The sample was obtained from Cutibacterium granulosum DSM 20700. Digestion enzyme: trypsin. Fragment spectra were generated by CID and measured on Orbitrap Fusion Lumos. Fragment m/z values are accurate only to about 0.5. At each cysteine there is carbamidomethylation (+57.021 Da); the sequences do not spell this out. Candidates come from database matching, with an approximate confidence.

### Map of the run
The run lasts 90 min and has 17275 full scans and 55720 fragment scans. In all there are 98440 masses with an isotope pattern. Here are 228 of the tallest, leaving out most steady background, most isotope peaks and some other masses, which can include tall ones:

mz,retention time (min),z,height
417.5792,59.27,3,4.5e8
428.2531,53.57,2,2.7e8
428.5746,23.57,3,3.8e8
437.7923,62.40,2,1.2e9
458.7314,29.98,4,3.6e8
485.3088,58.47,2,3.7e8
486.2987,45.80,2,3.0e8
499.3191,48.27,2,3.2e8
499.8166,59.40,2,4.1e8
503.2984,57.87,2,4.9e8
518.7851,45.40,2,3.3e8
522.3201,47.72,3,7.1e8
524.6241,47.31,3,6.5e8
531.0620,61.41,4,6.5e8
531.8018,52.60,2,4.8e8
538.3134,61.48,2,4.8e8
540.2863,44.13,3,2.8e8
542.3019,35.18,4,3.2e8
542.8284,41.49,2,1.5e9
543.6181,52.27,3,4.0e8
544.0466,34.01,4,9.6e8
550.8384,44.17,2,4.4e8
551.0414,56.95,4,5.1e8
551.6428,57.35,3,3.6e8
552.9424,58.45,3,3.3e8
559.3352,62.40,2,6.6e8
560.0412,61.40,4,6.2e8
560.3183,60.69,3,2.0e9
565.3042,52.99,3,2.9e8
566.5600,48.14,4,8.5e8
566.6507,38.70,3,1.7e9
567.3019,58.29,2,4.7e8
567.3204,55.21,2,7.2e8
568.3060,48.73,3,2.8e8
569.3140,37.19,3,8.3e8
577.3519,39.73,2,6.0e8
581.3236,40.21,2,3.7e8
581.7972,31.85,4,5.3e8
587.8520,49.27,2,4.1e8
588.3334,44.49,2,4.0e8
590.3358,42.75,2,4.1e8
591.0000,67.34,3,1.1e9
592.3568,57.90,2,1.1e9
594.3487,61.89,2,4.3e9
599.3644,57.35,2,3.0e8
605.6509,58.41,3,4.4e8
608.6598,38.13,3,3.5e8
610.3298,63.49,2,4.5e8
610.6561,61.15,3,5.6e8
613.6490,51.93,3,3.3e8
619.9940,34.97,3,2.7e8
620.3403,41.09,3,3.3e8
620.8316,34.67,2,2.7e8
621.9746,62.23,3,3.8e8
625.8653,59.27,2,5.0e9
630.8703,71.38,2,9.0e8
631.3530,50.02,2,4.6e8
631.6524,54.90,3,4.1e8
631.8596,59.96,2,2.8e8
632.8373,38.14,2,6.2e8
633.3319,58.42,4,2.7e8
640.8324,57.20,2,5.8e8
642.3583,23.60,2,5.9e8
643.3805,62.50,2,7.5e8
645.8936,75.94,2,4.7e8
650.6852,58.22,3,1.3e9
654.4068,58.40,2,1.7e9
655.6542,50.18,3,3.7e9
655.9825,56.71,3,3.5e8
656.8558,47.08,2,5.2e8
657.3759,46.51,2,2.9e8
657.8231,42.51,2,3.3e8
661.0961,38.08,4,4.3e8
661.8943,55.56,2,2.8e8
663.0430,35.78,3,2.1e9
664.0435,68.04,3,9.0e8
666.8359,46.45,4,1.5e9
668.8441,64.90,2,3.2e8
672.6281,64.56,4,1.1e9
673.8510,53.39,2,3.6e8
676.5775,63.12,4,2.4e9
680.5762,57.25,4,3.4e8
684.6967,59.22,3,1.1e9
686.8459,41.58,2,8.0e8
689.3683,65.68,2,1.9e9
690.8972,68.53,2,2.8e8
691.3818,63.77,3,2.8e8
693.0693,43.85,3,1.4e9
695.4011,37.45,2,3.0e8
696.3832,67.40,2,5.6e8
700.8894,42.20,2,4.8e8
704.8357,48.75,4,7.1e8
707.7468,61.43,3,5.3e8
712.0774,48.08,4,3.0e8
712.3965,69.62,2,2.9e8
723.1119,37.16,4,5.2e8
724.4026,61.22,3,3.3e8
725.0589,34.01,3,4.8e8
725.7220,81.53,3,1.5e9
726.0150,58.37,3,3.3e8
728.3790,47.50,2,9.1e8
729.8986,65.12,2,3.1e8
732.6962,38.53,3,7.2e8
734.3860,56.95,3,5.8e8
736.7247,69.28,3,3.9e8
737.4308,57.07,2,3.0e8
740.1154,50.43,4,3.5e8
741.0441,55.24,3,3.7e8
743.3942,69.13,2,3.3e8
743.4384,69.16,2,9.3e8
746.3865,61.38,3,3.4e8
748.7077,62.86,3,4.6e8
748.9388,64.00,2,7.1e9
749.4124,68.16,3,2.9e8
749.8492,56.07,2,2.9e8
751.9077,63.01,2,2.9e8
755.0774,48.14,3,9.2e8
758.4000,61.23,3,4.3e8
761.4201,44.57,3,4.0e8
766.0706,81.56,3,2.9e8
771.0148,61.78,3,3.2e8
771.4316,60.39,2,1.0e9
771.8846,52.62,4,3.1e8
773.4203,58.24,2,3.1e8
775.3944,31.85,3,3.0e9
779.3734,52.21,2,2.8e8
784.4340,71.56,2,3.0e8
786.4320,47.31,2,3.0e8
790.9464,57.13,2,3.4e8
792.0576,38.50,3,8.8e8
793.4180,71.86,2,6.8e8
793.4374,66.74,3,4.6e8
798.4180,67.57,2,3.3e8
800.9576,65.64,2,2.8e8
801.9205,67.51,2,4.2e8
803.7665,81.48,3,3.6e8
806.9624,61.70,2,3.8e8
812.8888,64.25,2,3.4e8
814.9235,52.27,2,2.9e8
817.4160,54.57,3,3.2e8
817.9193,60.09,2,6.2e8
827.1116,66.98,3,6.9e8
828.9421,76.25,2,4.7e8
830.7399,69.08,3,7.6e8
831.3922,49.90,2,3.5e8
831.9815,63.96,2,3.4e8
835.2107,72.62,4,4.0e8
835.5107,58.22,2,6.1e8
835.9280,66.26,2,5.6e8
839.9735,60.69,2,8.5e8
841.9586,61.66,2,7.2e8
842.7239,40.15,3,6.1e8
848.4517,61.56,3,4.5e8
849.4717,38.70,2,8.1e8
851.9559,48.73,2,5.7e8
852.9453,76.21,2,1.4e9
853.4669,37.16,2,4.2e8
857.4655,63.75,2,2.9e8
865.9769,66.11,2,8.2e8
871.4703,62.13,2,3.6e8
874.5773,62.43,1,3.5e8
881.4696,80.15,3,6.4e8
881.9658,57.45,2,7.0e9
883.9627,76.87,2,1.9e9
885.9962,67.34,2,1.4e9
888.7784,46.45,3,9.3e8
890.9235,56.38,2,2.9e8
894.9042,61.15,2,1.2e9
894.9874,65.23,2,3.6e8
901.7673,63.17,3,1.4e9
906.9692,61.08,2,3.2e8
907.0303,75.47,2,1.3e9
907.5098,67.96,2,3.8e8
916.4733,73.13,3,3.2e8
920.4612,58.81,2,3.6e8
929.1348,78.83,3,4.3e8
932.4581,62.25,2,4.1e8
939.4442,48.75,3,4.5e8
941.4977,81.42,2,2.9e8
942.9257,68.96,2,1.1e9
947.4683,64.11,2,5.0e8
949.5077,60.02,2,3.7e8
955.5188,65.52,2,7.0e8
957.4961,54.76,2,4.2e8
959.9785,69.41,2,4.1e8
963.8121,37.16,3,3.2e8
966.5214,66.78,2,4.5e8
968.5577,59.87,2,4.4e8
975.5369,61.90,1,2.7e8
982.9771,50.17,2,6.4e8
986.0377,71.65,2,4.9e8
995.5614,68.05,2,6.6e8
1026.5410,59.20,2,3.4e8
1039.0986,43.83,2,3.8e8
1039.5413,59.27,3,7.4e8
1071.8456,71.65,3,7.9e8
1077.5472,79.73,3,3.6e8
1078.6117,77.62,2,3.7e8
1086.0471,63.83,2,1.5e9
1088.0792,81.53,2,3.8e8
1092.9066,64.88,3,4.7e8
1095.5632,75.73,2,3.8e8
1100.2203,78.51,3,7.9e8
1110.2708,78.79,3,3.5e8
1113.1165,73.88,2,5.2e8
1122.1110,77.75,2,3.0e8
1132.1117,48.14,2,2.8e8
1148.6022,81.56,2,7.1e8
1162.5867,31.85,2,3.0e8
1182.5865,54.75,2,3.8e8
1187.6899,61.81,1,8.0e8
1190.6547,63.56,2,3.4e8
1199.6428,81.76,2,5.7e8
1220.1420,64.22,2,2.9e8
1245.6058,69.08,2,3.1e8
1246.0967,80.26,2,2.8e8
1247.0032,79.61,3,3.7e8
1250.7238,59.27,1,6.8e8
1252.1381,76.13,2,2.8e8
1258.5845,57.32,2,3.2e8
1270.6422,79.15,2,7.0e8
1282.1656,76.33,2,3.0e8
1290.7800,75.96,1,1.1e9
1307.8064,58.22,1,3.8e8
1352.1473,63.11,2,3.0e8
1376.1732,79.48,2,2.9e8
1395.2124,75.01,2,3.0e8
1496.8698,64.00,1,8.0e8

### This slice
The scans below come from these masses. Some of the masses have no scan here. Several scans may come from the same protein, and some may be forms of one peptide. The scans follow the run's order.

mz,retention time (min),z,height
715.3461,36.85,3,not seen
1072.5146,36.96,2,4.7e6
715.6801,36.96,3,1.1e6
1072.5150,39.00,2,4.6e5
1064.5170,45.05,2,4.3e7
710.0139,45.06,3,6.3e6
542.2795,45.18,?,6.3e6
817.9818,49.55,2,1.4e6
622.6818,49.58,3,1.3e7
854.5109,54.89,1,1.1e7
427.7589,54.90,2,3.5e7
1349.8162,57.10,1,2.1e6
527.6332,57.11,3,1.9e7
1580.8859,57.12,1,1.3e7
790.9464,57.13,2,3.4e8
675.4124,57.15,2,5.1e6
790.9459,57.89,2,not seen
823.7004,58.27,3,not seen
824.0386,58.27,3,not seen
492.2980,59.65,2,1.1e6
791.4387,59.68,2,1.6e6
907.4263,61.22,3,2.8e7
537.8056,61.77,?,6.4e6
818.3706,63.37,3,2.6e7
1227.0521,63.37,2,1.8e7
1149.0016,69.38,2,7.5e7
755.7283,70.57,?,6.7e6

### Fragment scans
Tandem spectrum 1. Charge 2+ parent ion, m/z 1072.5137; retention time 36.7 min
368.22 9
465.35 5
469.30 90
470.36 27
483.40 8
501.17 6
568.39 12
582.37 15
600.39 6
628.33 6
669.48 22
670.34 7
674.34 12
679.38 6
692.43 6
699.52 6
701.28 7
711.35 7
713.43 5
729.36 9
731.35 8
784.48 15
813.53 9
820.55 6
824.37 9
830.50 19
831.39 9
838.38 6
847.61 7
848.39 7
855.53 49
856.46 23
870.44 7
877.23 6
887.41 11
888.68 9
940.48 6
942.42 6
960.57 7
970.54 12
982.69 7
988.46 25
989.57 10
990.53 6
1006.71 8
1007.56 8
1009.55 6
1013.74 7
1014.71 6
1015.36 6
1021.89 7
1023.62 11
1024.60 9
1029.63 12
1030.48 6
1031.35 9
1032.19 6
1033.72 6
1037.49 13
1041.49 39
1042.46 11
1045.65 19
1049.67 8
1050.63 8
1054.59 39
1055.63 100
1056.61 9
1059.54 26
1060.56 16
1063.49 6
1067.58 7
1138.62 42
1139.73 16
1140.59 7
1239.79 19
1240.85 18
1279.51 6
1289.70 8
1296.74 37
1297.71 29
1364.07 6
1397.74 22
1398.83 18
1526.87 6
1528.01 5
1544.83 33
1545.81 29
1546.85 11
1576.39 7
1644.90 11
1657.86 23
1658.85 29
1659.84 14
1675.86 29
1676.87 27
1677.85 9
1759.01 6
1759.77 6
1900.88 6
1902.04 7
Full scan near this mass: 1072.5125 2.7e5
Interpreted peaks:
y4: 469.30
y5: 568.39
y6: 669.48
y7: 784.48
y8: 855.53
y9: 970.54
y10: 1067.58
y11: 1138.62
y12: 1239.79
y13: 1296.74
y14: 1397.74
y14++: 699.52
y15: 1544.83
y17: 1759.01
b6: 501.17
b7: 600.39
b9: 848.39
b14: 1289.70
b18: 1675.86
b20: 1900.88
y15-H2O: 1526.87
y16-H2O++: 813.53
b5-H2O: 368.22
b6-H2O: 483.40
b7-H2O: 582.37
b8-H2O: 729.36
b9-H2O: 830.50
b10-H2O: 887.41
b11-H2O: 988.46
b12-H2O: 1059.54
b18-H2O: 1657.86
a9: 820.55
precursor-H2O++: 1063.49
y4 isotope: 470.36
y6 isotope: 670.34
b9-H2O isotope: 831.39
y8 isotope: 856.46
b11-H2O isotope: 989.57
b12-H2O isotope: 1060.56
y11 isotope: 1139.73
y12 isotope: 1240.85
y13 isotope: 1297.71
y14 isotope: 1398.83
y15-H2O isotope: 1528.01
y15 isotope: 1545.81
b18 isotope: 1676.87
b20 isotope: 1902.04
Proposed peptide: AGGTVDVM[Oxidation]TGTAPDADTVPQPK, confident
Protein: Succinate dehydrogenase (H641_00502, U1GJZ2)

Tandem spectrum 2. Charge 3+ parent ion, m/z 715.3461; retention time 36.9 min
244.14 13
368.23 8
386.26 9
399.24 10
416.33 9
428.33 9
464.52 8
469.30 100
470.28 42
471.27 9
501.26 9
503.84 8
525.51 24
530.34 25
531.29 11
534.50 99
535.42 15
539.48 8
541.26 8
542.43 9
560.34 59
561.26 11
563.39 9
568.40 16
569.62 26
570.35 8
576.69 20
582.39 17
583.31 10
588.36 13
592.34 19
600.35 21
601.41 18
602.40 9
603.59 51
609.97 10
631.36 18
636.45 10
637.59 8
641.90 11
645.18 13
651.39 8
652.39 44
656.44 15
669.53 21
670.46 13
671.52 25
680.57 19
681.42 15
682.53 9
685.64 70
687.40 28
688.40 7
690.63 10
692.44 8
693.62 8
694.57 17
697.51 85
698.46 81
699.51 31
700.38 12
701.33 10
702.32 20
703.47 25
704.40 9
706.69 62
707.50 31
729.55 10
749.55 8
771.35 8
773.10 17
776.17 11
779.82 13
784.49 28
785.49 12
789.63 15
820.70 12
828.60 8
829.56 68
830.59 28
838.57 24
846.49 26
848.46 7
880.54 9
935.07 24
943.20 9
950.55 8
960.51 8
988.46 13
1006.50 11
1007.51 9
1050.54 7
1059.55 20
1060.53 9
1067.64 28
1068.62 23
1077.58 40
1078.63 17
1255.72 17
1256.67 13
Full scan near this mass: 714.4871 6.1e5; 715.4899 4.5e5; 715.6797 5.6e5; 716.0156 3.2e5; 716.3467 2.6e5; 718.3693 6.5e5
Same neutral mass as scan 1, at another charge and at about the same time. Shared peaks include scan 1's b6, b7, b9, y4, y5, y6, y7 and y10.
Interpreted peaks:
y2: 244.14
y4: 469.30
y5: 568.40
y6: 669.53
y7: 784.49
y10: 1067.64
y10++: 534.50
y15++: 773.10
b5: 386.26
b6: 501.26
b7: 600.35
b9: 848.46
b11: 1006.50
b11++: 503.84
b12: 1077.58
b12++: 539.48
y10-NH3: 1050.54
b5-H2O: 368.23
b7-H2O: 582.39
b18-H2O++: 829.56
b18++ or y8-NH3: 838.57
y4 isotope: 470.28
y7 isotope: 785.49
y10 isotope: 1068.62
b12 isotope: 1078.63
Proposed peptide: AGGTVDVM[Oxidation]TGTAPDADTVPQPK, confident
Protein: Succinate dehydrogenase (H641_00502, U1GJZ2)

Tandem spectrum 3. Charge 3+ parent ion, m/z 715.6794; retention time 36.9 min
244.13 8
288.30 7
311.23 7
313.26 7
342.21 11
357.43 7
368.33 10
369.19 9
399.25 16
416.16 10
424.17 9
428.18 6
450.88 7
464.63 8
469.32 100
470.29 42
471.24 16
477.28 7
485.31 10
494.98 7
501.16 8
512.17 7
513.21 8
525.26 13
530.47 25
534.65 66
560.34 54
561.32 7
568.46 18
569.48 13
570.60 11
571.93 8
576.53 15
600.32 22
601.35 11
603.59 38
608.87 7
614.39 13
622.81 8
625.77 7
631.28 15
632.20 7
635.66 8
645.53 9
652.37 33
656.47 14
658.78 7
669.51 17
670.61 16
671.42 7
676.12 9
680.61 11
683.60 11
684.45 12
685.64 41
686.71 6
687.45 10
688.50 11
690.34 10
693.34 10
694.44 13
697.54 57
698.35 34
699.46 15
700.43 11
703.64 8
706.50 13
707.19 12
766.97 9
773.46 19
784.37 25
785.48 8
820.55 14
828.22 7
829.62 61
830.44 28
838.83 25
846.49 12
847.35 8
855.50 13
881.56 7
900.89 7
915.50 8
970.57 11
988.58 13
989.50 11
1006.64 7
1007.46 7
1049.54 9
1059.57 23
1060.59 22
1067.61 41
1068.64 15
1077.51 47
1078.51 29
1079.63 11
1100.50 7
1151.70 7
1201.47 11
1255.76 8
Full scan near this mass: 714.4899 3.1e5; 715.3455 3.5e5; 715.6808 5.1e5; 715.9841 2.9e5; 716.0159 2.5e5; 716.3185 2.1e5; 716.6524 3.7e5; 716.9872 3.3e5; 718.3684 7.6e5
Interpreted peaks:
y2: 244.13
y4: 469.32
y5: 568.46
y6: 669.51
y7: 784.37
y8: 855.50
y9: 970.57
y10: 1067.61
y10++: 534.65
b6: 501.16
b7: 600.32
b12: 1077.51
b14++: 645.53
y6-NH3: 652.37
b12-H2O++: 530.47
b18-H2O++: 829.62
y4 isotope: 470.29
b7 isotope: 601.35
y7 isotope: 785.48
y10 isotope: 1068.64
b12 isotope: 1078.51
Proposed peptide: AGGTVDVM[Oxidation]TGTAPDADTVPQPK with an M+1 precursor, confident
Protein: Succinate dehydrogenase (H641_00502, U1GJZ2)

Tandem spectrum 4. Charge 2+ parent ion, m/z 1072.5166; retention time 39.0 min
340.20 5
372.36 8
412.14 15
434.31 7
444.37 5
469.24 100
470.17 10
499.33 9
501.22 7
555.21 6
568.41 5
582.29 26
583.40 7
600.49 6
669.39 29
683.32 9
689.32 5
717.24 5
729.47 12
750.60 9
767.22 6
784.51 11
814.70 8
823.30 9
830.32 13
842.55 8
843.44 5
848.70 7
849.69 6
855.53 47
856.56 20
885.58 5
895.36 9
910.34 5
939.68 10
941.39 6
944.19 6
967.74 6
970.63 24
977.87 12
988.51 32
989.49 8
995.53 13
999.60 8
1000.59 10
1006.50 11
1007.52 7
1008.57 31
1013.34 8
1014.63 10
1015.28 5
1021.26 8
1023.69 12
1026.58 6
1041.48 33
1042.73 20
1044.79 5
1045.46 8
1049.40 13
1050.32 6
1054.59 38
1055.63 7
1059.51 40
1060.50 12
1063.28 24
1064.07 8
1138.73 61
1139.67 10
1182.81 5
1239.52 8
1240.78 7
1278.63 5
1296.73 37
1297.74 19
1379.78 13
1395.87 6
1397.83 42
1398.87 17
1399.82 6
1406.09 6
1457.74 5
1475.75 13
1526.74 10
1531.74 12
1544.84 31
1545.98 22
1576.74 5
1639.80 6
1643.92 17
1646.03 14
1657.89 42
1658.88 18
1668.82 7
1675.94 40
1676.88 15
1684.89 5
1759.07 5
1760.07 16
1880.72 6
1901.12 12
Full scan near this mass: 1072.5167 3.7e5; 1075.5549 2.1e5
Same neutral mass as scan 2, at another charge, but 2 min later. Shared peaks include scan 2's b6, b7, b11, y4, y5, y6 and y7.
Interpreted peaks:
y3: 372.36
y4: 469.24
y5: 568.41
y6: 669.39
y7: 784.51
y8: 855.53
y9: 970.63
y11: 1138.73
y13: 1296.73
y14: 1397.83
y15: 1544.84
y16: 1643.92
y17: 1759.07
y20++: 1008.57
b6: 501.22
b7: 600.49
b11: 1006.50
b16: 1475.75
b17: 1576.74
b18: 1675.94
y14-H2O: 1379.78
y15-H2O: 1526.74
b7-H2O: 582.29
b8-H2O: 729.47
b11-H2O: 988.51
b12-H2O: 1059.51
b16-H2O: 1457.74
b18-H2O: 1657.89
y4 isotope: 470.17
y8 isotope: 856.56
b11-H2O isotope: 989.49
b11 isotope: 1007.52
b12-H2O isotope: 1060.50
y11 isotope: 1139.67
y13 isotope: 1297.74
y14 isotope: 1398.87
y15 isotope: 1545.98
b18-H2O isotope: 1658.88
b18 isotope: 1676.88
Proposed peptide: AGGTVDVM[Oxidation]TGTAPDADTVPQPK, confident
Protein: Succinate dehydrogenase (H641_00502, U1GJZ2)

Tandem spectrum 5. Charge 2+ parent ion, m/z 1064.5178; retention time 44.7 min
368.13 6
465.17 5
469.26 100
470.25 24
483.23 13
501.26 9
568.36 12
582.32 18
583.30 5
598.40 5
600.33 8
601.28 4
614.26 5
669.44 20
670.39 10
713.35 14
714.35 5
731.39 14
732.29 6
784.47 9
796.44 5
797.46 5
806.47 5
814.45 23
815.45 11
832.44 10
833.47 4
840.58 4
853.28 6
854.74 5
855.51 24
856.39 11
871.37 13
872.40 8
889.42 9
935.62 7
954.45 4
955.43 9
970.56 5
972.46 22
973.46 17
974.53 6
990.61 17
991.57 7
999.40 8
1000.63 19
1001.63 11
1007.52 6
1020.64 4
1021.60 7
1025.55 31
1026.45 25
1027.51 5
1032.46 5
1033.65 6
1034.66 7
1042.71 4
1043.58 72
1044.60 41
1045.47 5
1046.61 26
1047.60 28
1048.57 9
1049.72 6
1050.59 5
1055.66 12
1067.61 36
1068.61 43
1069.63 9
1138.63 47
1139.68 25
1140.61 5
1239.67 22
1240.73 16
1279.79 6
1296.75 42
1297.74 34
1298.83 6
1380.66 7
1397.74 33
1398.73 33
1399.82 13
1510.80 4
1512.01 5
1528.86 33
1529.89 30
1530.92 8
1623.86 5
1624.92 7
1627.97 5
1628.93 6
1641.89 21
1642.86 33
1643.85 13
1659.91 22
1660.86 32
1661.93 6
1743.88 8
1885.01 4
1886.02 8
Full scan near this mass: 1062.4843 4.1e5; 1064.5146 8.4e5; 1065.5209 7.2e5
Compared with scan 1, this peptide measures about 15.99 Da lighter. The peaks in common include scan 1's y7, y8, y9, y10, y11, y12, y13 and y14. Shifted by that mass: scan 1's b9 to 832.44, b18 to 1659.91, b20 to 1885.01, y15 to 1528.86.
Interpreted peaks:
y4: 469.26
y5: 568.36
y6: 669.44
y7: 784.47
y8: 855.51
y9: 970.56
y10: 1067.61
y11: 1138.63
y12: 1239.67
y13: 1296.75
y14: 1397.74
y15: 1528.86
y16: 1627.97
y20++: 1000.63
b6: 501.26
b7: 600.33
b8: 731.39
b9: 832.44
b10: 889.42
b11: 990.61
b18: 1659.91
b20: 1885.01
y14-NH3: 1380.66
y15-H2O: 1510.80
b5-H2O: 368.13
b6-H2O: 483.23
b7-H2O: 582.32
b8-H2O: 713.35
b9-H2O: 814.45
b10-H2O: 871.37
b11-H2O: 972.46
b12-H2O: 1043.58
b18-H2O: 1641.89
a12: 1033.65
precursor-H2O++: 1055.66
y4 isotope: 470.25
b7 isotope: 601.28
y6 isotope: 670.39
b8 isotope: 732.29
b9-H2O isotope: 815.45
b9 isotope: 833.47
y8 isotope: 856.39
b10-H2O isotope: 872.40
b11-H2O isotope: 973.46
b11 isotope: 991.57
b12-H2O isotope: 1044.60
y11 isotope: 1139.68
y12 isotope: 1240.73
y13 isotope: 1297.74
y14 isotope: 1398.73
y15 isotope: 1529.89
y16 isotope: 1628.93
Proposed peptide: AGGTVDVMTGTAPDADTVPQPK, confident
Protein: Succinate dehydrogenase (H641_00502, U1GJZ2)

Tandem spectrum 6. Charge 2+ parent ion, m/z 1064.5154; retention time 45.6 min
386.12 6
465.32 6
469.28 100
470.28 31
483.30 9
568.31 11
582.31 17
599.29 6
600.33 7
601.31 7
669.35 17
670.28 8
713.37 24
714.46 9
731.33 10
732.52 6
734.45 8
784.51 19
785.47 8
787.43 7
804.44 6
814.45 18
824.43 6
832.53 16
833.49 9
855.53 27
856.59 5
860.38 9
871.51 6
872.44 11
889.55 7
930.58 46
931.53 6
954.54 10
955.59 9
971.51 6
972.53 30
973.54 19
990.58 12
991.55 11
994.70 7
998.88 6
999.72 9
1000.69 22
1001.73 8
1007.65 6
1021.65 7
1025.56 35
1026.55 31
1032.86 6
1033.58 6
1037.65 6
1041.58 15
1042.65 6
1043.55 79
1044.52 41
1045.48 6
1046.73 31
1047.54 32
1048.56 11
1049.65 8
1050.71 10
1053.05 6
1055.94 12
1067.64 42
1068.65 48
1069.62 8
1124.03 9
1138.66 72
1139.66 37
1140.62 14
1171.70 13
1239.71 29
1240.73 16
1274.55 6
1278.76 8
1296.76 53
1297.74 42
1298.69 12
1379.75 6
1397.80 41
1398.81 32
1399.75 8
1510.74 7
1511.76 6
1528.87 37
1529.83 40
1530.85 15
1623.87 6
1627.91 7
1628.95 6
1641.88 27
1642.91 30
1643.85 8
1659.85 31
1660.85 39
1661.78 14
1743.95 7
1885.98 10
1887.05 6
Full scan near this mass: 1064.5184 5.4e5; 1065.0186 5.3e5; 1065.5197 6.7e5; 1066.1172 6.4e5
The same precursor as scan 5. Shared peaks include scan 5's y10, y11, y12, y13, y14, y15, y16 and y20++.
Interpreted peaks:
y4: 469.28
y5: 568.31
y6: 669.35
y7: 784.51
y8: 855.53
y10: 1067.64
y11: 1138.66
y12: 1239.71
y13: 1296.76
y14: 1397.80
y15: 1528.87
y16: 1627.91
y20++: 1000.69
b7: 600.33
b8: 731.33
b9: 832.53
b10: 889.55
b11: 990.58
b18: 1659.85
y13-H2O: 1278.76
y14-H2O: 1379.75
y15-H2O: 1510.74
b6-H2O: 483.30
b7-H2O: 582.31
b8-H2O: 713.37
b9-H2O: 814.45
b10-H2O: 871.51
b11-H2O: 972.53
b12-H2O: 1043.55
b18-H2O: 1641.88
a9: 804.44
a12: 1033.58
precursor-H2O++: 1055.94
y4 isotope: 470.28
y6 isotope: 670.28
b8-H2O isotope: 714.46
b8 isotope: 732.52
y7 isotope: 785.47
b9 isotope: 833.49
y8 isotope: 856.59
b11-H2O isotope: 973.54
b12-H2O isotope: 1044.52
y11 isotope: 1139.66
y12 isotope: 1240.73
y13 isotope: 1297.74
y14 isotope: 1398.81
y15 isotope: 1529.83
y16 isotope: 1628.95
b18-H2O isotope: 1642.91
b18 isotope: 1660.85
Proposed peptide: AGGTVDVMTGTAPDADTVPQPK, confident
Protein: Succinate dehydrogenase (H641_00502, U1GJZ2)

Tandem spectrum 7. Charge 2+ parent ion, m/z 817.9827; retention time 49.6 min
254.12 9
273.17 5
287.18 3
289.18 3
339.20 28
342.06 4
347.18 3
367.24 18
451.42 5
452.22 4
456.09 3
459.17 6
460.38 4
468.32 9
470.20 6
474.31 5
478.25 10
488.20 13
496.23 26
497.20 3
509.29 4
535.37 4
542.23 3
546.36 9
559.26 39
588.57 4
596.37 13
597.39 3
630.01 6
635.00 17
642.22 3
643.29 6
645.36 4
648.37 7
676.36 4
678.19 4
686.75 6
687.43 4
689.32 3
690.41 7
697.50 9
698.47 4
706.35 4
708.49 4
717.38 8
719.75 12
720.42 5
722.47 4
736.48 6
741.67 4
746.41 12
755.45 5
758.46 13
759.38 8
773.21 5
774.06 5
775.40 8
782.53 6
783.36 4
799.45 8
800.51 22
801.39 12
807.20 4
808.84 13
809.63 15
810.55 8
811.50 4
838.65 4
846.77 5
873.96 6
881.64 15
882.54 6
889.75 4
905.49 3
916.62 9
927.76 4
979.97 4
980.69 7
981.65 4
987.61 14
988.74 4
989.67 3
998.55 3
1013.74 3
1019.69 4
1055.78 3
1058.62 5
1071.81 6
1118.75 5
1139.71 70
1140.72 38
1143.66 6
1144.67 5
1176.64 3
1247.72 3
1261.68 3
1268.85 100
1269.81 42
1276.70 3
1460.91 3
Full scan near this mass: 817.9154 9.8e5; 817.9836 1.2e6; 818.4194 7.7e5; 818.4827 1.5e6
Interpreted peaks:
y4: 546.36
y5: 645.36
y6: 746.41
y8: 916.62
y9: 987.61
y10: 1058.62
y12: 1268.85
y12++: 635.00
b3: 254.12
b4: 367.24
b7: 648.37
b10: 889.75
b15: 1460.91
y2-NH3: 287.18
y7-H2O: 799.45
b6-H2O: 559.26
b12-H2O: 1071.81
a4: 339.20
b9-H2O or y7-NH3: 800.51
precursor-H2O++: 808.84
y9 isotope: 988.74
y12 isotope: 1269.81
Proposed peptide: PVGIPLAAVATVNKER, confident
Protein: Succinate dehydrogenase (H641_00502, U1GJZ2)

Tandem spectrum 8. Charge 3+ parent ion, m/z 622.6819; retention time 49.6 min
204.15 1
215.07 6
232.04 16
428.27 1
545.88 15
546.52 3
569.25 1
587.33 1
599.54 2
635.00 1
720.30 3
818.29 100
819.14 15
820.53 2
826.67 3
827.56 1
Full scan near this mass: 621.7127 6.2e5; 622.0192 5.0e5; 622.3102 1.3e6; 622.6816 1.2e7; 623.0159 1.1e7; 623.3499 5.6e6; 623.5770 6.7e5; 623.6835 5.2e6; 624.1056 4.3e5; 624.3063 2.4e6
Interpreted peaks:
y4: 546.52
y14++: 720.30
y16++: 818.29
y16+++: 545.88
b2: 232.04
Proposed peptide: ACPVGIPLAAVATVNKER, tentative
Protein: Succinate dehydrogenase (H641_00502, U1GJZ2), if the peptide is right

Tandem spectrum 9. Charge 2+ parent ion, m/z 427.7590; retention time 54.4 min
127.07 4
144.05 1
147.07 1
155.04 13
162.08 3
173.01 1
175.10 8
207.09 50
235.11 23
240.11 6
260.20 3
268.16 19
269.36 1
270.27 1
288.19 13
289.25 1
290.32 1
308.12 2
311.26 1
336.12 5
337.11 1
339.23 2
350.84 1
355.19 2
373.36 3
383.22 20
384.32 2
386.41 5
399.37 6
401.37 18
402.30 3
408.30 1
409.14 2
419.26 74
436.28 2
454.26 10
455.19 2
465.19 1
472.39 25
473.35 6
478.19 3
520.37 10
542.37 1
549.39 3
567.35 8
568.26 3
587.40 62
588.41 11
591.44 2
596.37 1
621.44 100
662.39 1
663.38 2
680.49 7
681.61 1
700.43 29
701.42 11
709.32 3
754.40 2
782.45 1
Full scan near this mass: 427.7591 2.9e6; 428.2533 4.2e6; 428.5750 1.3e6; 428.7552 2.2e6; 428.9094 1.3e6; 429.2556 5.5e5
Interpreted peaks:
y1: 175.10
y2: 288.19
y3: 401.37
y4: 472.39
y5: 587.40
y6: 700.43
y7++: 399.37
b2: 155.04
b3: 268.16
b4: 383.22
b5: 454.26
b6: 567.35
b7: 680.49
b6-H2O: 549.39
a2: 127.07
a3: 240.11
a4: 355.19
y3 isotope: 402.30
b5 isotope: 455.19
y4 isotope: 473.35
b6 isotope: 568.26
y5 isotope: 588.41
b7 isotope: 681.61
y6 isotope: 701.42
Proposed peptide: GPLDALIR, confident
Protein: Succinate dehydrogenase (H641_00502, U1GJZ2)

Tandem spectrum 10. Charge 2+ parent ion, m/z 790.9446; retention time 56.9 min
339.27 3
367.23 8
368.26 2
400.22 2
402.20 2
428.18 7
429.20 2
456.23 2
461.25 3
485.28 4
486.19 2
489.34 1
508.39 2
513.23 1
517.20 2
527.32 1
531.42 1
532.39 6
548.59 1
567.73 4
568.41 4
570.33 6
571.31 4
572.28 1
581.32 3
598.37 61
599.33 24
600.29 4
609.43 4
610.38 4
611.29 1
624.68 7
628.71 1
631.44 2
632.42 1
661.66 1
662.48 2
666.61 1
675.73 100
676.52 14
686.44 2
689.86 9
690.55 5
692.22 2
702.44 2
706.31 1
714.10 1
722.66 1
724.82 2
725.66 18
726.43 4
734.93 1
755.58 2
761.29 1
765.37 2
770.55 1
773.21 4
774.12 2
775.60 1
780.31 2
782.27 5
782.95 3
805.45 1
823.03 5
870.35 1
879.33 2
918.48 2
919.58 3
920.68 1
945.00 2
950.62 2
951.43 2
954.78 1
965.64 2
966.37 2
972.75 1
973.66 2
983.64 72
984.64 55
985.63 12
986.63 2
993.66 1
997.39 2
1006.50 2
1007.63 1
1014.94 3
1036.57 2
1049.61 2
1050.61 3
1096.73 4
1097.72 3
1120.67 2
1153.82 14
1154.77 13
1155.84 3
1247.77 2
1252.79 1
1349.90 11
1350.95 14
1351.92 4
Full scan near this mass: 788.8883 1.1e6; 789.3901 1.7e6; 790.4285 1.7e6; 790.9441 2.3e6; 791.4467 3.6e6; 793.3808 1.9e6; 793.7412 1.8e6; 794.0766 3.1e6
Interpreted peaks:
y4: 461.25
y5: 532.39
y10: 983.64
y11: 1096.73
y12: 1153.82
y14: 1349.90
y14++: 675.73
b4: 428.18
b5: 485.28
b6: 598.37
b11: 1049.61
b12: 1120.67
b6-NH3: 581.32
a6: 570.33
b4 isotope: 429.20
b6 isotope: 599.33
y10 isotope: 984.64
y11 isotope: 1097.72
Proposed peptide: ACPVGIPLAAVATVNK, confident
Protein: Succinate dehydrogenase (H641_00502, U1GJZ2)

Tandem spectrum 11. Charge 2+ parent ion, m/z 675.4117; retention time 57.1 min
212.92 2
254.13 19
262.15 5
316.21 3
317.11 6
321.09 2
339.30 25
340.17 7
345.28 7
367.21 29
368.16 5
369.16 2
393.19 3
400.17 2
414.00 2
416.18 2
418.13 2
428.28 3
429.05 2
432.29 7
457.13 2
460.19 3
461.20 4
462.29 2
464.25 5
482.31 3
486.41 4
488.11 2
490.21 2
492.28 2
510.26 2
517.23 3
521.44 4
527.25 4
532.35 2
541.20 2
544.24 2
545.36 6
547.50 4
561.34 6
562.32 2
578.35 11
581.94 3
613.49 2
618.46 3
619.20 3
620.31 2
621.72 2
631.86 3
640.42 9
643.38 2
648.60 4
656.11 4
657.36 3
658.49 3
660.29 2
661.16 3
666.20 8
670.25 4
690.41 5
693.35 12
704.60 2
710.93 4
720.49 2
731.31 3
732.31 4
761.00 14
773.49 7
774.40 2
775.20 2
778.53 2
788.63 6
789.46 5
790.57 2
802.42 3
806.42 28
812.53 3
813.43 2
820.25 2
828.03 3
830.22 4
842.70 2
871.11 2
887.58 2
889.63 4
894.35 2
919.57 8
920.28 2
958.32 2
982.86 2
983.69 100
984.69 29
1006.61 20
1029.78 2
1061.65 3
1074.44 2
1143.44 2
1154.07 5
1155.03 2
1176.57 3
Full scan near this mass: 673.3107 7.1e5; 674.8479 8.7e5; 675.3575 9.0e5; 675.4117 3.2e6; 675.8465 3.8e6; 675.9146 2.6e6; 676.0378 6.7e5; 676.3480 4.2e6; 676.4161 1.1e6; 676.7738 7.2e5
Against scan 10, this peptide measures about 231.07 Da lighter. The two peak together, so the shorter may have broken off the longer in the ion source. Shared peaks include scan 10's y4, y5 and y10. Shifted by that mass: that scan's b5 to 254.13 (b3 here), b6 to 367.21 (b4 here), b12 to 889.63 (b10 here).
Interpreted peaks:
y4: 461.20
y5: 532.35
y8: 773.49
y10: 983.69
b3: 254.13
b4: 367.21
b5: 464.25
b10: 889.63
a4: 339.30
a12: 1061.65
precursor-H2O++: 666.20
b4 isotope: 368.16
y8 isotope: 774.40
y10 isotope: 984.69
Proposed peptide: PVGIPLAAVATVNK, confident
Protein: Succinate dehydrogenase (H641_00502, U1GJZ2)

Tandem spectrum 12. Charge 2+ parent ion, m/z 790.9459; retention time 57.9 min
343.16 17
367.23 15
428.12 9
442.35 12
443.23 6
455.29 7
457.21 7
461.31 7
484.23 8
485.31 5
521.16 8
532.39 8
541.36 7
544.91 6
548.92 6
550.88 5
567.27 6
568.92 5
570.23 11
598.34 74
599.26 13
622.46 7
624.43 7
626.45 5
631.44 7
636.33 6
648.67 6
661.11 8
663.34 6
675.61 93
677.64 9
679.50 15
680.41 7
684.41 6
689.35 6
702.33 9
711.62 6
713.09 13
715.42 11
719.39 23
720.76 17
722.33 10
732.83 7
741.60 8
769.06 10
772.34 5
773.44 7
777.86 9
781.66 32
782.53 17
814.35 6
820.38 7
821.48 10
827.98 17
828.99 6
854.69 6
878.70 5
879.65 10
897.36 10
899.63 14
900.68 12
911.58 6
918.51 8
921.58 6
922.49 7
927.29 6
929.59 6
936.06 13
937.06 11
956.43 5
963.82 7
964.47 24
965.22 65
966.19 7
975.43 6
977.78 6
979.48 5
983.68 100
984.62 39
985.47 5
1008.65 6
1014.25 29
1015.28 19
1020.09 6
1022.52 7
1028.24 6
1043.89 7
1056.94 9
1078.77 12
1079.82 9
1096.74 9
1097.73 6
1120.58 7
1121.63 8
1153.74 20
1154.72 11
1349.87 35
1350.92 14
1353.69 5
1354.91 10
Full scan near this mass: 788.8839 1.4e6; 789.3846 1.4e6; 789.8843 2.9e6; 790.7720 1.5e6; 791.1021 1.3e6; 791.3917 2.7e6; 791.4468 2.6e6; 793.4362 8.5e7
The same precursor as scan 10. Recurring here: scan 10's b12, y4, y5, y10, y11, y12, y14 and y14++.
Interpreted peaks:
y4: 461.31
y5: 532.39
y6: 631.44
y7: 702.33
y8: 773.44
y10: 983.68
y11: 1096.74
y12: 1153.74
y14: 1349.87
y14++: 675.61
b4: 428.12
b6: 598.34
b9: 879.65
b12: 1120.58
y3-NH3: 343.16
y7-H2O: 684.41
y11-H2O: 1078.77
a5: 457.21
a6: 570.23
precursor-H2O++: 781.66
b6 isotope: 599.26
y10 isotope: 984.62
y11-H2O isotope: 1079.82
y11 isotope: 1097.73
y12 isotope: 1154.72
y14 isotope: 1350.92
Proposed peptide: ACPVGIPLAAVATVNK, confident
Protein: Succinate dehydrogenase (H641_00502, U1GJZ2)

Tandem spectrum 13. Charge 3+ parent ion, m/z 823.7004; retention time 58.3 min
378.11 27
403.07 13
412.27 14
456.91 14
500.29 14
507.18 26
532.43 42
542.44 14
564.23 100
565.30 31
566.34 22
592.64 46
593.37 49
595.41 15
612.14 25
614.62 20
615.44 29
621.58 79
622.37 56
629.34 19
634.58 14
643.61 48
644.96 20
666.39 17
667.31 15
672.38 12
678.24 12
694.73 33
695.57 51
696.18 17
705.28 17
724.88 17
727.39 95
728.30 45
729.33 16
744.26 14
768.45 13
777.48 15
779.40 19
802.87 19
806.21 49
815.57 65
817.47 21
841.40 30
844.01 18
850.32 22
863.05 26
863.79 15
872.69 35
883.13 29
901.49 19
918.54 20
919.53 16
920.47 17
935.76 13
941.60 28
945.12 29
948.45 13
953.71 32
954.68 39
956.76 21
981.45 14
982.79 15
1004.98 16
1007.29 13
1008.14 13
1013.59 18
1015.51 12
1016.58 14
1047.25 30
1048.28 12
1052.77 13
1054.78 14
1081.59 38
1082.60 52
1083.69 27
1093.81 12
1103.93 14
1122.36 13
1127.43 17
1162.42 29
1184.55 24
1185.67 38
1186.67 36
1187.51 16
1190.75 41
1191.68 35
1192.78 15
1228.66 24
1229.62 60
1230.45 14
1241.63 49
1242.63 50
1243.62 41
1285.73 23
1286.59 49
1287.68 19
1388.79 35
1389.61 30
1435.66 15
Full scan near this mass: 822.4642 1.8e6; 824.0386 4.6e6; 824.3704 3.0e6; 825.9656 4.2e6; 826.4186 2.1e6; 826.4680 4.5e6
Interpreted peaks:
y3: 378.11
y4: 507.18
y5: 564.23
y6: 727.39
y10: 1184.55
y10++: 592.64
y11: 1241.63
y11++: 621.58
y12: 1388.79
y12++: 694.73
b7: 817.47
b8: 918.54
b9: 1081.59
b10: 1228.66
b11: 1285.73
b11++: 643.61
b14++: 815.57
b16++: 953.71
b20++: 1162.42
b4-H2O: 500.29
b8-NH3: 901.49
y5 isotope: 565.30
y6 isotope: 728.30
y12 isotope: 1389.61
Proposed peptide: RM[Oxidation]VDALDTYFGPCSLYGECAK, confident
Protein: Succinate dehydrogenase (H641_00502, U1GJZ2)

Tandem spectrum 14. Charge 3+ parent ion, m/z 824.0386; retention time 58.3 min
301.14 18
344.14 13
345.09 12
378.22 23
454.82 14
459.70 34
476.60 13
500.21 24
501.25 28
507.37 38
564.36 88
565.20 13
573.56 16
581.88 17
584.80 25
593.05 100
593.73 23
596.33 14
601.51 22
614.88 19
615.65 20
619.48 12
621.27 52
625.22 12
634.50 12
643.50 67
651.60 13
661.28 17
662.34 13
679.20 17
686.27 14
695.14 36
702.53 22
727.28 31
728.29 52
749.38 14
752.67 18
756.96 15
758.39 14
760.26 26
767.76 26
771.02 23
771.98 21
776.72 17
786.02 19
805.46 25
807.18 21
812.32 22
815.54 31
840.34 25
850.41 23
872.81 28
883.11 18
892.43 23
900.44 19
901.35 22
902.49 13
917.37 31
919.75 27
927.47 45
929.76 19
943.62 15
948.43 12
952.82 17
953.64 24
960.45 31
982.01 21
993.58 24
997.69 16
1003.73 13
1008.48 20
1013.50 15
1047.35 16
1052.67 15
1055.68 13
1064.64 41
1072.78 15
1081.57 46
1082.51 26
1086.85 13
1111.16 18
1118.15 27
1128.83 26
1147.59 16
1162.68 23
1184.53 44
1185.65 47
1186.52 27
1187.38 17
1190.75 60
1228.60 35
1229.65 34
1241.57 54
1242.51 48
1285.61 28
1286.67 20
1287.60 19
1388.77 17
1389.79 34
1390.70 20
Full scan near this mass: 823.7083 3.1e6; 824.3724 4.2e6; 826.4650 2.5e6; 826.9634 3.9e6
Interpreted peaks:
y3: 378.22
y4: 507.37
y5: 564.36
y6: 727.28
y7: 840.34
y8: 927.47
y10: 1184.53
y10++: 593.05
y11: 1241.57
y11++: 621.27
y12++: 695.14
b8++: 459.70
b9: 1081.57
b10: 1228.60
b10++: 614.88
b11: 1285.61
b11++: 643.50
b14++: 815.54
b16++: 953.64
b17++: 982.01
b4-NH3: 501.25
b8-H2O: 900.44
b11-H2O++: 634.50
y5 isotope: 565.20
b9 isotope: 1082.51
b10 isotope: 1229.65
y11 isotope: 1242.51
b11 isotope: 1286.67
Proposed peptide: RM[Oxidation]VDALDTYFGPCSLYGECAK with an M+1 precursor, confident
Protein: Succinate dehydrogenase (H641_00502, U1GJZ2)

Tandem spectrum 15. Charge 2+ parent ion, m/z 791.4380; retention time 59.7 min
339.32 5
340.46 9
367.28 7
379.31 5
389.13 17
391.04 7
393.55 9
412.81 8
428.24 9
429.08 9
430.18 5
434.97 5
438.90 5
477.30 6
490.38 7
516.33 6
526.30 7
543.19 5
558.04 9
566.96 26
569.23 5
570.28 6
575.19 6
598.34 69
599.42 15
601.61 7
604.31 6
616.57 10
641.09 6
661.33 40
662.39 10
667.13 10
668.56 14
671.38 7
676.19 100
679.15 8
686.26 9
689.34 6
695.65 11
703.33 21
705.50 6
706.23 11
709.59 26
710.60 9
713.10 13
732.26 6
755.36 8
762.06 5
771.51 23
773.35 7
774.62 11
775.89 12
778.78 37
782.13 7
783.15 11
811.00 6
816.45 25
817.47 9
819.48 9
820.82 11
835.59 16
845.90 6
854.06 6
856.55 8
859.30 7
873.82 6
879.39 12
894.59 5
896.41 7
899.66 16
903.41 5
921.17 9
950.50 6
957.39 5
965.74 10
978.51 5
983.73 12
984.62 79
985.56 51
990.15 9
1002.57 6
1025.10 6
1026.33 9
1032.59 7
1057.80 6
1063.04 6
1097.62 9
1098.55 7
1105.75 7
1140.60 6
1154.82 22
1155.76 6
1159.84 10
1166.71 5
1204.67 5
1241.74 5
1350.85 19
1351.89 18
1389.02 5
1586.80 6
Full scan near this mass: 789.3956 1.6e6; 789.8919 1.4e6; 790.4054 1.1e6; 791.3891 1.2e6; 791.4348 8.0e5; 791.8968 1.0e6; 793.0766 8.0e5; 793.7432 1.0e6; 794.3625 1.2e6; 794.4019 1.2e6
Against scan 12, the neutral mass is about 0.98 Da heavier. Recurring here: scan 12's b4, b6 and b9.
Interpreted peaks:
y7: 703.33
y8: 774.62
y10: 984.62
y11: 1097.62
y12: 1154.82
y14: 1350.85
y14++: 676.19
b4: 428.24
b6: 598.34
b9: 879.39
b10: 950.50
y5-NH3: 516.33
a6: 570.28
b6 isotope: 599.42
y10 isotope: 985.56
y11 isotope: 1098.55
y12 isotope: 1155.76
y14 isotope: 1351.89
Proposed peptide: ACPVGIPLAAVATVN[Deamidated]K, fairly confident
Protein: Succinate dehydrogenase (H641_00502, U1GJZ2)

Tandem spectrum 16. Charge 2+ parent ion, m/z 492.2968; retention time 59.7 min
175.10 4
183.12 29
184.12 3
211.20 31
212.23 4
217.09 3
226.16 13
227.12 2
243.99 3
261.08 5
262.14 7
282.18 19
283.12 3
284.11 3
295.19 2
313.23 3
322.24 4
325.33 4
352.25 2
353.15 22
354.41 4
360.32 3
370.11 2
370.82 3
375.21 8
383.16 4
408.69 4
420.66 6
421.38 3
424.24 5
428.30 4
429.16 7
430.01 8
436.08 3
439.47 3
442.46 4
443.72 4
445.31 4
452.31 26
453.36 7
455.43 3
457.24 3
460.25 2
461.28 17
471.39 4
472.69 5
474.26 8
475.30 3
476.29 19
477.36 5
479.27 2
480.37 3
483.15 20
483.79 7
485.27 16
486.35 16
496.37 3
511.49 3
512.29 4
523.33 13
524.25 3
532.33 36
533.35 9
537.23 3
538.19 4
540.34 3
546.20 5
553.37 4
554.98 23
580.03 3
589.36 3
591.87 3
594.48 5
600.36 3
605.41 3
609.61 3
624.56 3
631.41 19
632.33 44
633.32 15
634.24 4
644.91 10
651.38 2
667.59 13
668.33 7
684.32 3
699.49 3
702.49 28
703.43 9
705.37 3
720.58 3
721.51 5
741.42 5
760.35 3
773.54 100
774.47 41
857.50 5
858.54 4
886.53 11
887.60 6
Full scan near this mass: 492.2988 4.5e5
Compared with scan 11, this peptide measures about 366.23 Da lighter. Shared peaks include that scan's y4, y5 and y8. Moved by the same mass: scan 11's b10 to 523.33 (b6 here).
Interpreted peaks:
y2: 261.08
y3: 360.32
y4: 461.28
y5: 532.33
y6: 631.41
y7: 702.49
y8: 773.54
y9: 886.53
b2: 211.20
b3: 282.18
b4: 353.15
b5: 452.31
b6: 523.33
a2: 183.12
a4: 325.33
precursor-H2O++: 483.15
b5 isotope: 453.36
b6 isotope: 524.25
y5 isotope: 533.35
y7 isotope: 703.43
y8 isotope: 774.47
y9 isotope: 887.60
Proposed peptide: PLAAVATVNK, confident
Protein: Succinate dehydrogenase (H641_00502, U1GJZ2)

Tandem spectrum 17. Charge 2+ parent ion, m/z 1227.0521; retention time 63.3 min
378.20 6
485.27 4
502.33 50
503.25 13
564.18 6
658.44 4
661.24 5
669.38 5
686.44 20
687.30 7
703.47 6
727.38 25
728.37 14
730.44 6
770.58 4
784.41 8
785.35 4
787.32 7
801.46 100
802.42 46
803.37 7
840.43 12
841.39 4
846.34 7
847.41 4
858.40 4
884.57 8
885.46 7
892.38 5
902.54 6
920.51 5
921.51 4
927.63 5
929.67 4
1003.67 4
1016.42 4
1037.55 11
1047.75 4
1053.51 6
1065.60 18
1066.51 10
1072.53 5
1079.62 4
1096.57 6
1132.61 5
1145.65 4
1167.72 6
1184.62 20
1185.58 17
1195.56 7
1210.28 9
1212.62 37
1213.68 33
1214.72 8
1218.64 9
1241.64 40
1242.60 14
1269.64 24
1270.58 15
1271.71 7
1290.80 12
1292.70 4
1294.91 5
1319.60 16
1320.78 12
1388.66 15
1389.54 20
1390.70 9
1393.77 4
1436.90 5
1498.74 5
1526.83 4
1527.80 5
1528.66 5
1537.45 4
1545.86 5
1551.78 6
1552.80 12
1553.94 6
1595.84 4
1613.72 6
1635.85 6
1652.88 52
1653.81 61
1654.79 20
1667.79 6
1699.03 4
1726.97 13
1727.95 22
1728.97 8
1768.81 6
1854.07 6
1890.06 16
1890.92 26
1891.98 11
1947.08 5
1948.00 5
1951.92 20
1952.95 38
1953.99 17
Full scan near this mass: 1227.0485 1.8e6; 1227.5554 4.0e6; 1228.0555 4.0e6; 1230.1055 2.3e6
Compared with scan 13, the neutral mass is about 15.99 Da lighter. The peaks in common include scan 13's y3, y5, y6, y10, y11 and y12. Shifted by that mass: scan 13's b7 to 801.46, b8 to 902.54, b9 to 1065.60, b10 to 1212.62, b11 to 1269.64.
Interpreted peaks:
y3: 378.20
y5: 564.18
y6: 727.38
y7: 840.43
y8: 927.63
y10: 1184.62
y11: 1241.64
y12: 1388.66
y13: 1551.78
y14: 1652.88
y17: 1951.92
b4: 502.33
b6: 686.44
b7: 801.46
b8: 902.54
b9: 1065.60
b10: 1212.62
b11: 1269.64
b13: 1526.83
b14: 1613.72
b15: 1726.97
b16: 1890.06
b17: 1947.08
y14-NH3: 1635.85
b4-NH3: 485.27
b6-NH3: 669.38
b7-NH3: 784.41
b10-NH3: 1195.56
b14-H2O: 1595.84
a6: 658.44
a9: 1037.55
a13: 1498.74
b8-H2O or y15++: 884.57
b4 isotope: 503.25
b6 isotope: 687.30
y6 isotope: 728.37
b7-NH3 isotope: 785.35
b7 isotope: 802.42
y7 isotope: 841.39
b9 isotope: 1066.51
y10 isotope: 1185.58
b10 isotope: 1213.68
y11 isotope: 1242.60
b11 isotope: 1270.58
b13 isotope: 1527.80
y14 isotope: 1653.81
b17 isotope: 1948.00
Proposed peptide: RMVDALDTYFGPCSLYGECAK, confident
Protein: Succinate dehydrogenase (H641_00502, U1GJZ2)

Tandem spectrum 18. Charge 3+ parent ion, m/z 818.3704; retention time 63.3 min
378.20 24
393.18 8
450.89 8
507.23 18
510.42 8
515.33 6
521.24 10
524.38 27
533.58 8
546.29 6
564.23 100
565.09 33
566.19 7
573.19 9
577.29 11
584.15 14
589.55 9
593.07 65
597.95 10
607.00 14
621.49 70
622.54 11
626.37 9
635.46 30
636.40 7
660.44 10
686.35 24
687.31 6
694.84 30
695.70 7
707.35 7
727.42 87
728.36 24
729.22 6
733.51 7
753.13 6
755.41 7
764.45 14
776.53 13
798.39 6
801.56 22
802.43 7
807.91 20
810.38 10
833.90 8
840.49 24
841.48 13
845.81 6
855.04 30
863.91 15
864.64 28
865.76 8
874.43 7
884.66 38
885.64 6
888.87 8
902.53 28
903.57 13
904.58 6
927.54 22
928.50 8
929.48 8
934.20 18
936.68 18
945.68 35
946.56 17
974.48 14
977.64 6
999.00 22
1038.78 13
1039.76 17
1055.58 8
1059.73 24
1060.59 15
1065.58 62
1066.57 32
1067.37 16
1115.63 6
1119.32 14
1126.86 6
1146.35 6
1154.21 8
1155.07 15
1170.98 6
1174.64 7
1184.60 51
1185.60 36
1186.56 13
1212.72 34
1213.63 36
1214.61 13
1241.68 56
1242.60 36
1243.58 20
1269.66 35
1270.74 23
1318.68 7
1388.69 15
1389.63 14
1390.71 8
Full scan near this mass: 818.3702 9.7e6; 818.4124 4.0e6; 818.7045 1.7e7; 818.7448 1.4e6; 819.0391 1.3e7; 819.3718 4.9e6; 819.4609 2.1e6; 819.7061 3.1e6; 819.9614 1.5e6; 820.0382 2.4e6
Same neutral mass as scan 17, at another charge and at about the same time. Shared peaks include that scan's y3, y5, y6, y7, y8, y10, y11 and y12.
Interpreted peaks:
y3: 378.20
y4: 507.23
y5: 564.23
y6: 727.42
y7: 840.49
y8: 927.54
y10: 1184.60
y10++: 593.07
y11: 1241.68
y11++: 621.49
y12: 1388.69
y12++: 694.84
y13++: 776.53
y15++: 884.66
b7: 801.56
b8: 902.53
b9: 1065.58
b9++: 533.58
b10: 1212.72
b10++: 607.00
b11: 1269.66
b11++: 635.46
b15++: 863.91
b16++: 945.68
b18++: 1038.78
b20++: 1154.21
y5-H2O: 546.29
b10-H2O++: 597.95
b11-H2O++: 626.37
b14-H2O++: 798.39
b15-H2O++: 855.04
b16-H2O++: 936.68
y5 isotope: 565.09
y6 isotope: 728.36
b7 isotope: 802.43
y7 isotope: 841.48
b8 isotope: 903.57
y8 isotope: 928.50
b9 isotope: 1066.57
y10 isotope: 1185.60
y11 isotope: 1242.60
b11 isotope: 1270.74
y12 isotope: 1389.63
Proposed peptide: RMVDALDTYFGPCSLYGECAK, confident
Protein: Succinate dehydrogenase (H641_00502, U1GJZ2)

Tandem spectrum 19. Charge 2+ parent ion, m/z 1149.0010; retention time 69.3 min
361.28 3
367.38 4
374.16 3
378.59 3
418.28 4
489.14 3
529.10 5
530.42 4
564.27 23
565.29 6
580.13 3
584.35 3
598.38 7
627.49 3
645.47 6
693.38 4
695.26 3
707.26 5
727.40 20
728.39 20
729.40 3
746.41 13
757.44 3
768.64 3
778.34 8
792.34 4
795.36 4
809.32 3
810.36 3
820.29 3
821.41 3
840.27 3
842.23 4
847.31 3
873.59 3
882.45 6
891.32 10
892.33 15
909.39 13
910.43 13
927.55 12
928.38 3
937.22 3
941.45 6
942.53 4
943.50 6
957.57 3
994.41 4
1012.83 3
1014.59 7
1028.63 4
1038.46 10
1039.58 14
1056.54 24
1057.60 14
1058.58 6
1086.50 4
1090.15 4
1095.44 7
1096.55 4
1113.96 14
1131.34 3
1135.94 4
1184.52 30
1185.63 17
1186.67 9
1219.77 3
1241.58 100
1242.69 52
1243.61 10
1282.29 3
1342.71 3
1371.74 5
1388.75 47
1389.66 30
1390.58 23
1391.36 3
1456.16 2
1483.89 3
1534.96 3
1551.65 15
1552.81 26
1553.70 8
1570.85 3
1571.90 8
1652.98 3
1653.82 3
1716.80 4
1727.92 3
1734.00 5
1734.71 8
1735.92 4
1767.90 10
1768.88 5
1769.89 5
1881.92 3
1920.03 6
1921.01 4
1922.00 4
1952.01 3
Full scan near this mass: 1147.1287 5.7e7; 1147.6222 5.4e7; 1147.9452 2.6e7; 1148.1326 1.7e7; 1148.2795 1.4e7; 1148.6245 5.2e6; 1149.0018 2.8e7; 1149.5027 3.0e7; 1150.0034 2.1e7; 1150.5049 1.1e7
Against scan 18, the neutral mass is about 156.10 Da lighter. Recurring here: that scan's y5, y6, y7, y8, y10, y11 and y12. Shifted by that mass: that scan's b7 to 645.47 (b6 here), b8 to 746.41 (b7 here), b9 to 909.39 (b8 here), b10 to 1056.54 (b9 here).
Interpreted peaks:
y5: 564.27
y6: 727.40
y7: 840.27
y8: 927.55
y10: 1184.52
y11: 1241.58
y12: 1388.75
y13: 1551.65
y15: 1767.90
y17: 1952.01
b5: 530.42
b6: 645.47
b7: 746.41
b8: 909.39
b9: 1056.54
b14: 1570.85
b15: 1734.00
b17: 1920.03
y3-NH3: 361.28
y12-NH3: 1371.74
b6-H2O: 627.49
b8-H2O: 891.32
b9-H2O: 1038.46
b9-NH3: 1039.58
b10-H2O: 1095.44
b14-H2O: 1552.81
a9: 1028.63
y5 isotope: 565.29
y8 isotope: 928.38
b9 isotope: 1057.60
b10-H2O isotope: 1096.55
y10 isotope: 1185.63
y11 isotope: 1242.69
y12 isotope: 1389.66
b14-H2O isotope: 1553.70
y15 isotope: 1768.88
b17 isotope: 1921.01
Proposed peptide: MVDALDTYFGPCSLYGECAK, confident
Protein: Succinate dehydrogenase (H641_00502, U1GJZ2)

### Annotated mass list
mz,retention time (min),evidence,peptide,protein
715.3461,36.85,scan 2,AGGTVDVM[Oxidation]TGTAPDADTVPQPK,Succinate dehydrogenase (U1GJZ2)
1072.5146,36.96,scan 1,AGGTVDVM[Oxidation]TGTAPDADTVPQPK,Succinate dehydrogenase (U1GJZ2)
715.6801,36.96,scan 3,AGGTVDVM[Oxidation]TGTAPDADTVPQPK with an M+1 precursor,Succinate dehydrogenase (U1GJZ2)
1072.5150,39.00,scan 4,AGGTVDVM[Oxidation]TGTAPDADTVPQPK,Succinate dehydrogenase (U1GJZ2)
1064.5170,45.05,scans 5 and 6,AGGTVDVMTGTAPDADTVPQPK,Succinate dehydrogenase (U1GJZ2)
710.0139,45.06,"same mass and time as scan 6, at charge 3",AGGTVDVMTGTAPDADTVPQPK,Succinate dehydrogenase (U1GJZ2)
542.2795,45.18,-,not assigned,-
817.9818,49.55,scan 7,PVGIPLAAVATVNKER,Succinate dehydrogenase (U1GJZ2)
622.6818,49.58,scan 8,ACPVGIPLAAVATVNKER (uncertain),"Succinate dehydrogenase (U1GJZ2), if the peptide is right"
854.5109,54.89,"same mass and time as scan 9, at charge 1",GPLDALIR,Succinate dehydrogenase (U1GJZ2)
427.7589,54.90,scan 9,GPLDALIR,Succinate dehydrogenase (U1GJZ2)
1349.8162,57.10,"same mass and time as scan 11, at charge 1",PVGIPLAAVATVNK,Succinate dehydrogenase (U1GJZ2)
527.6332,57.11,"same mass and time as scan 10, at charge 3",ACPVGIPLAAVATVNK,Succinate dehydrogenase (U1GJZ2)
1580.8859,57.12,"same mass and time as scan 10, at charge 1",ACPVGIPLAAVATVNK,Succinate dehydrogenase (U1GJZ2)
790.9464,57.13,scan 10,ACPVGIPLAAVATVNK,Succinate dehydrogenase (U1GJZ2)
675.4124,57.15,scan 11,PVGIPLAAVATVNK,Succinate dehydrogenase (U1GJZ2)
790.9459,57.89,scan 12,ACPVGIPLAAVATVNK,Succinate dehydrogenase (U1GJZ2)
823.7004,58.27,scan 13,RM[Oxidation]VDALDTYFGPCSLYGECAK,Succinate dehydrogenase (U1GJZ2)
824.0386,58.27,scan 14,RM[Oxidation]VDALDTYFGPCSLYGECAK with an M+1 precursor,Succinate dehydrogenase (U1GJZ2)
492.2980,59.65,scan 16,PLAAVATVNK,Succinate dehydrogenase (U1GJZ2)
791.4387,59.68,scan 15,ACPVGIPLAAVATVN[Deamidated]K,Succinate dehydrogenase (U1GJZ2)
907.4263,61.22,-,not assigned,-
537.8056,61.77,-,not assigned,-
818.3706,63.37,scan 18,RMVDALDTYFGPCSLYGECAK,Succinate dehydrogenase (U1GJZ2)
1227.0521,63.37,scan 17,RMVDALDTYFGPCSLYGECAK,Succinate dehydrogenase (U1GJZ2)
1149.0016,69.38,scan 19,MVDALDTYFGPCSLYGECAK,Succinate dehydrogenase (U1GJZ2)
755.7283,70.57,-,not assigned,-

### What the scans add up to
- Scans 1, 2, 3, 4, 5, 6, 7, 9, 10, 11, 12, 13, 14, 15, 16, 17, 18 and 19: 8 peptides of Succinate dehydrogenase (H641_00502, U1GJZ2). These scans cover residues 118-147 and 201-239 of its 251 residues. Scan 8 may belong here too.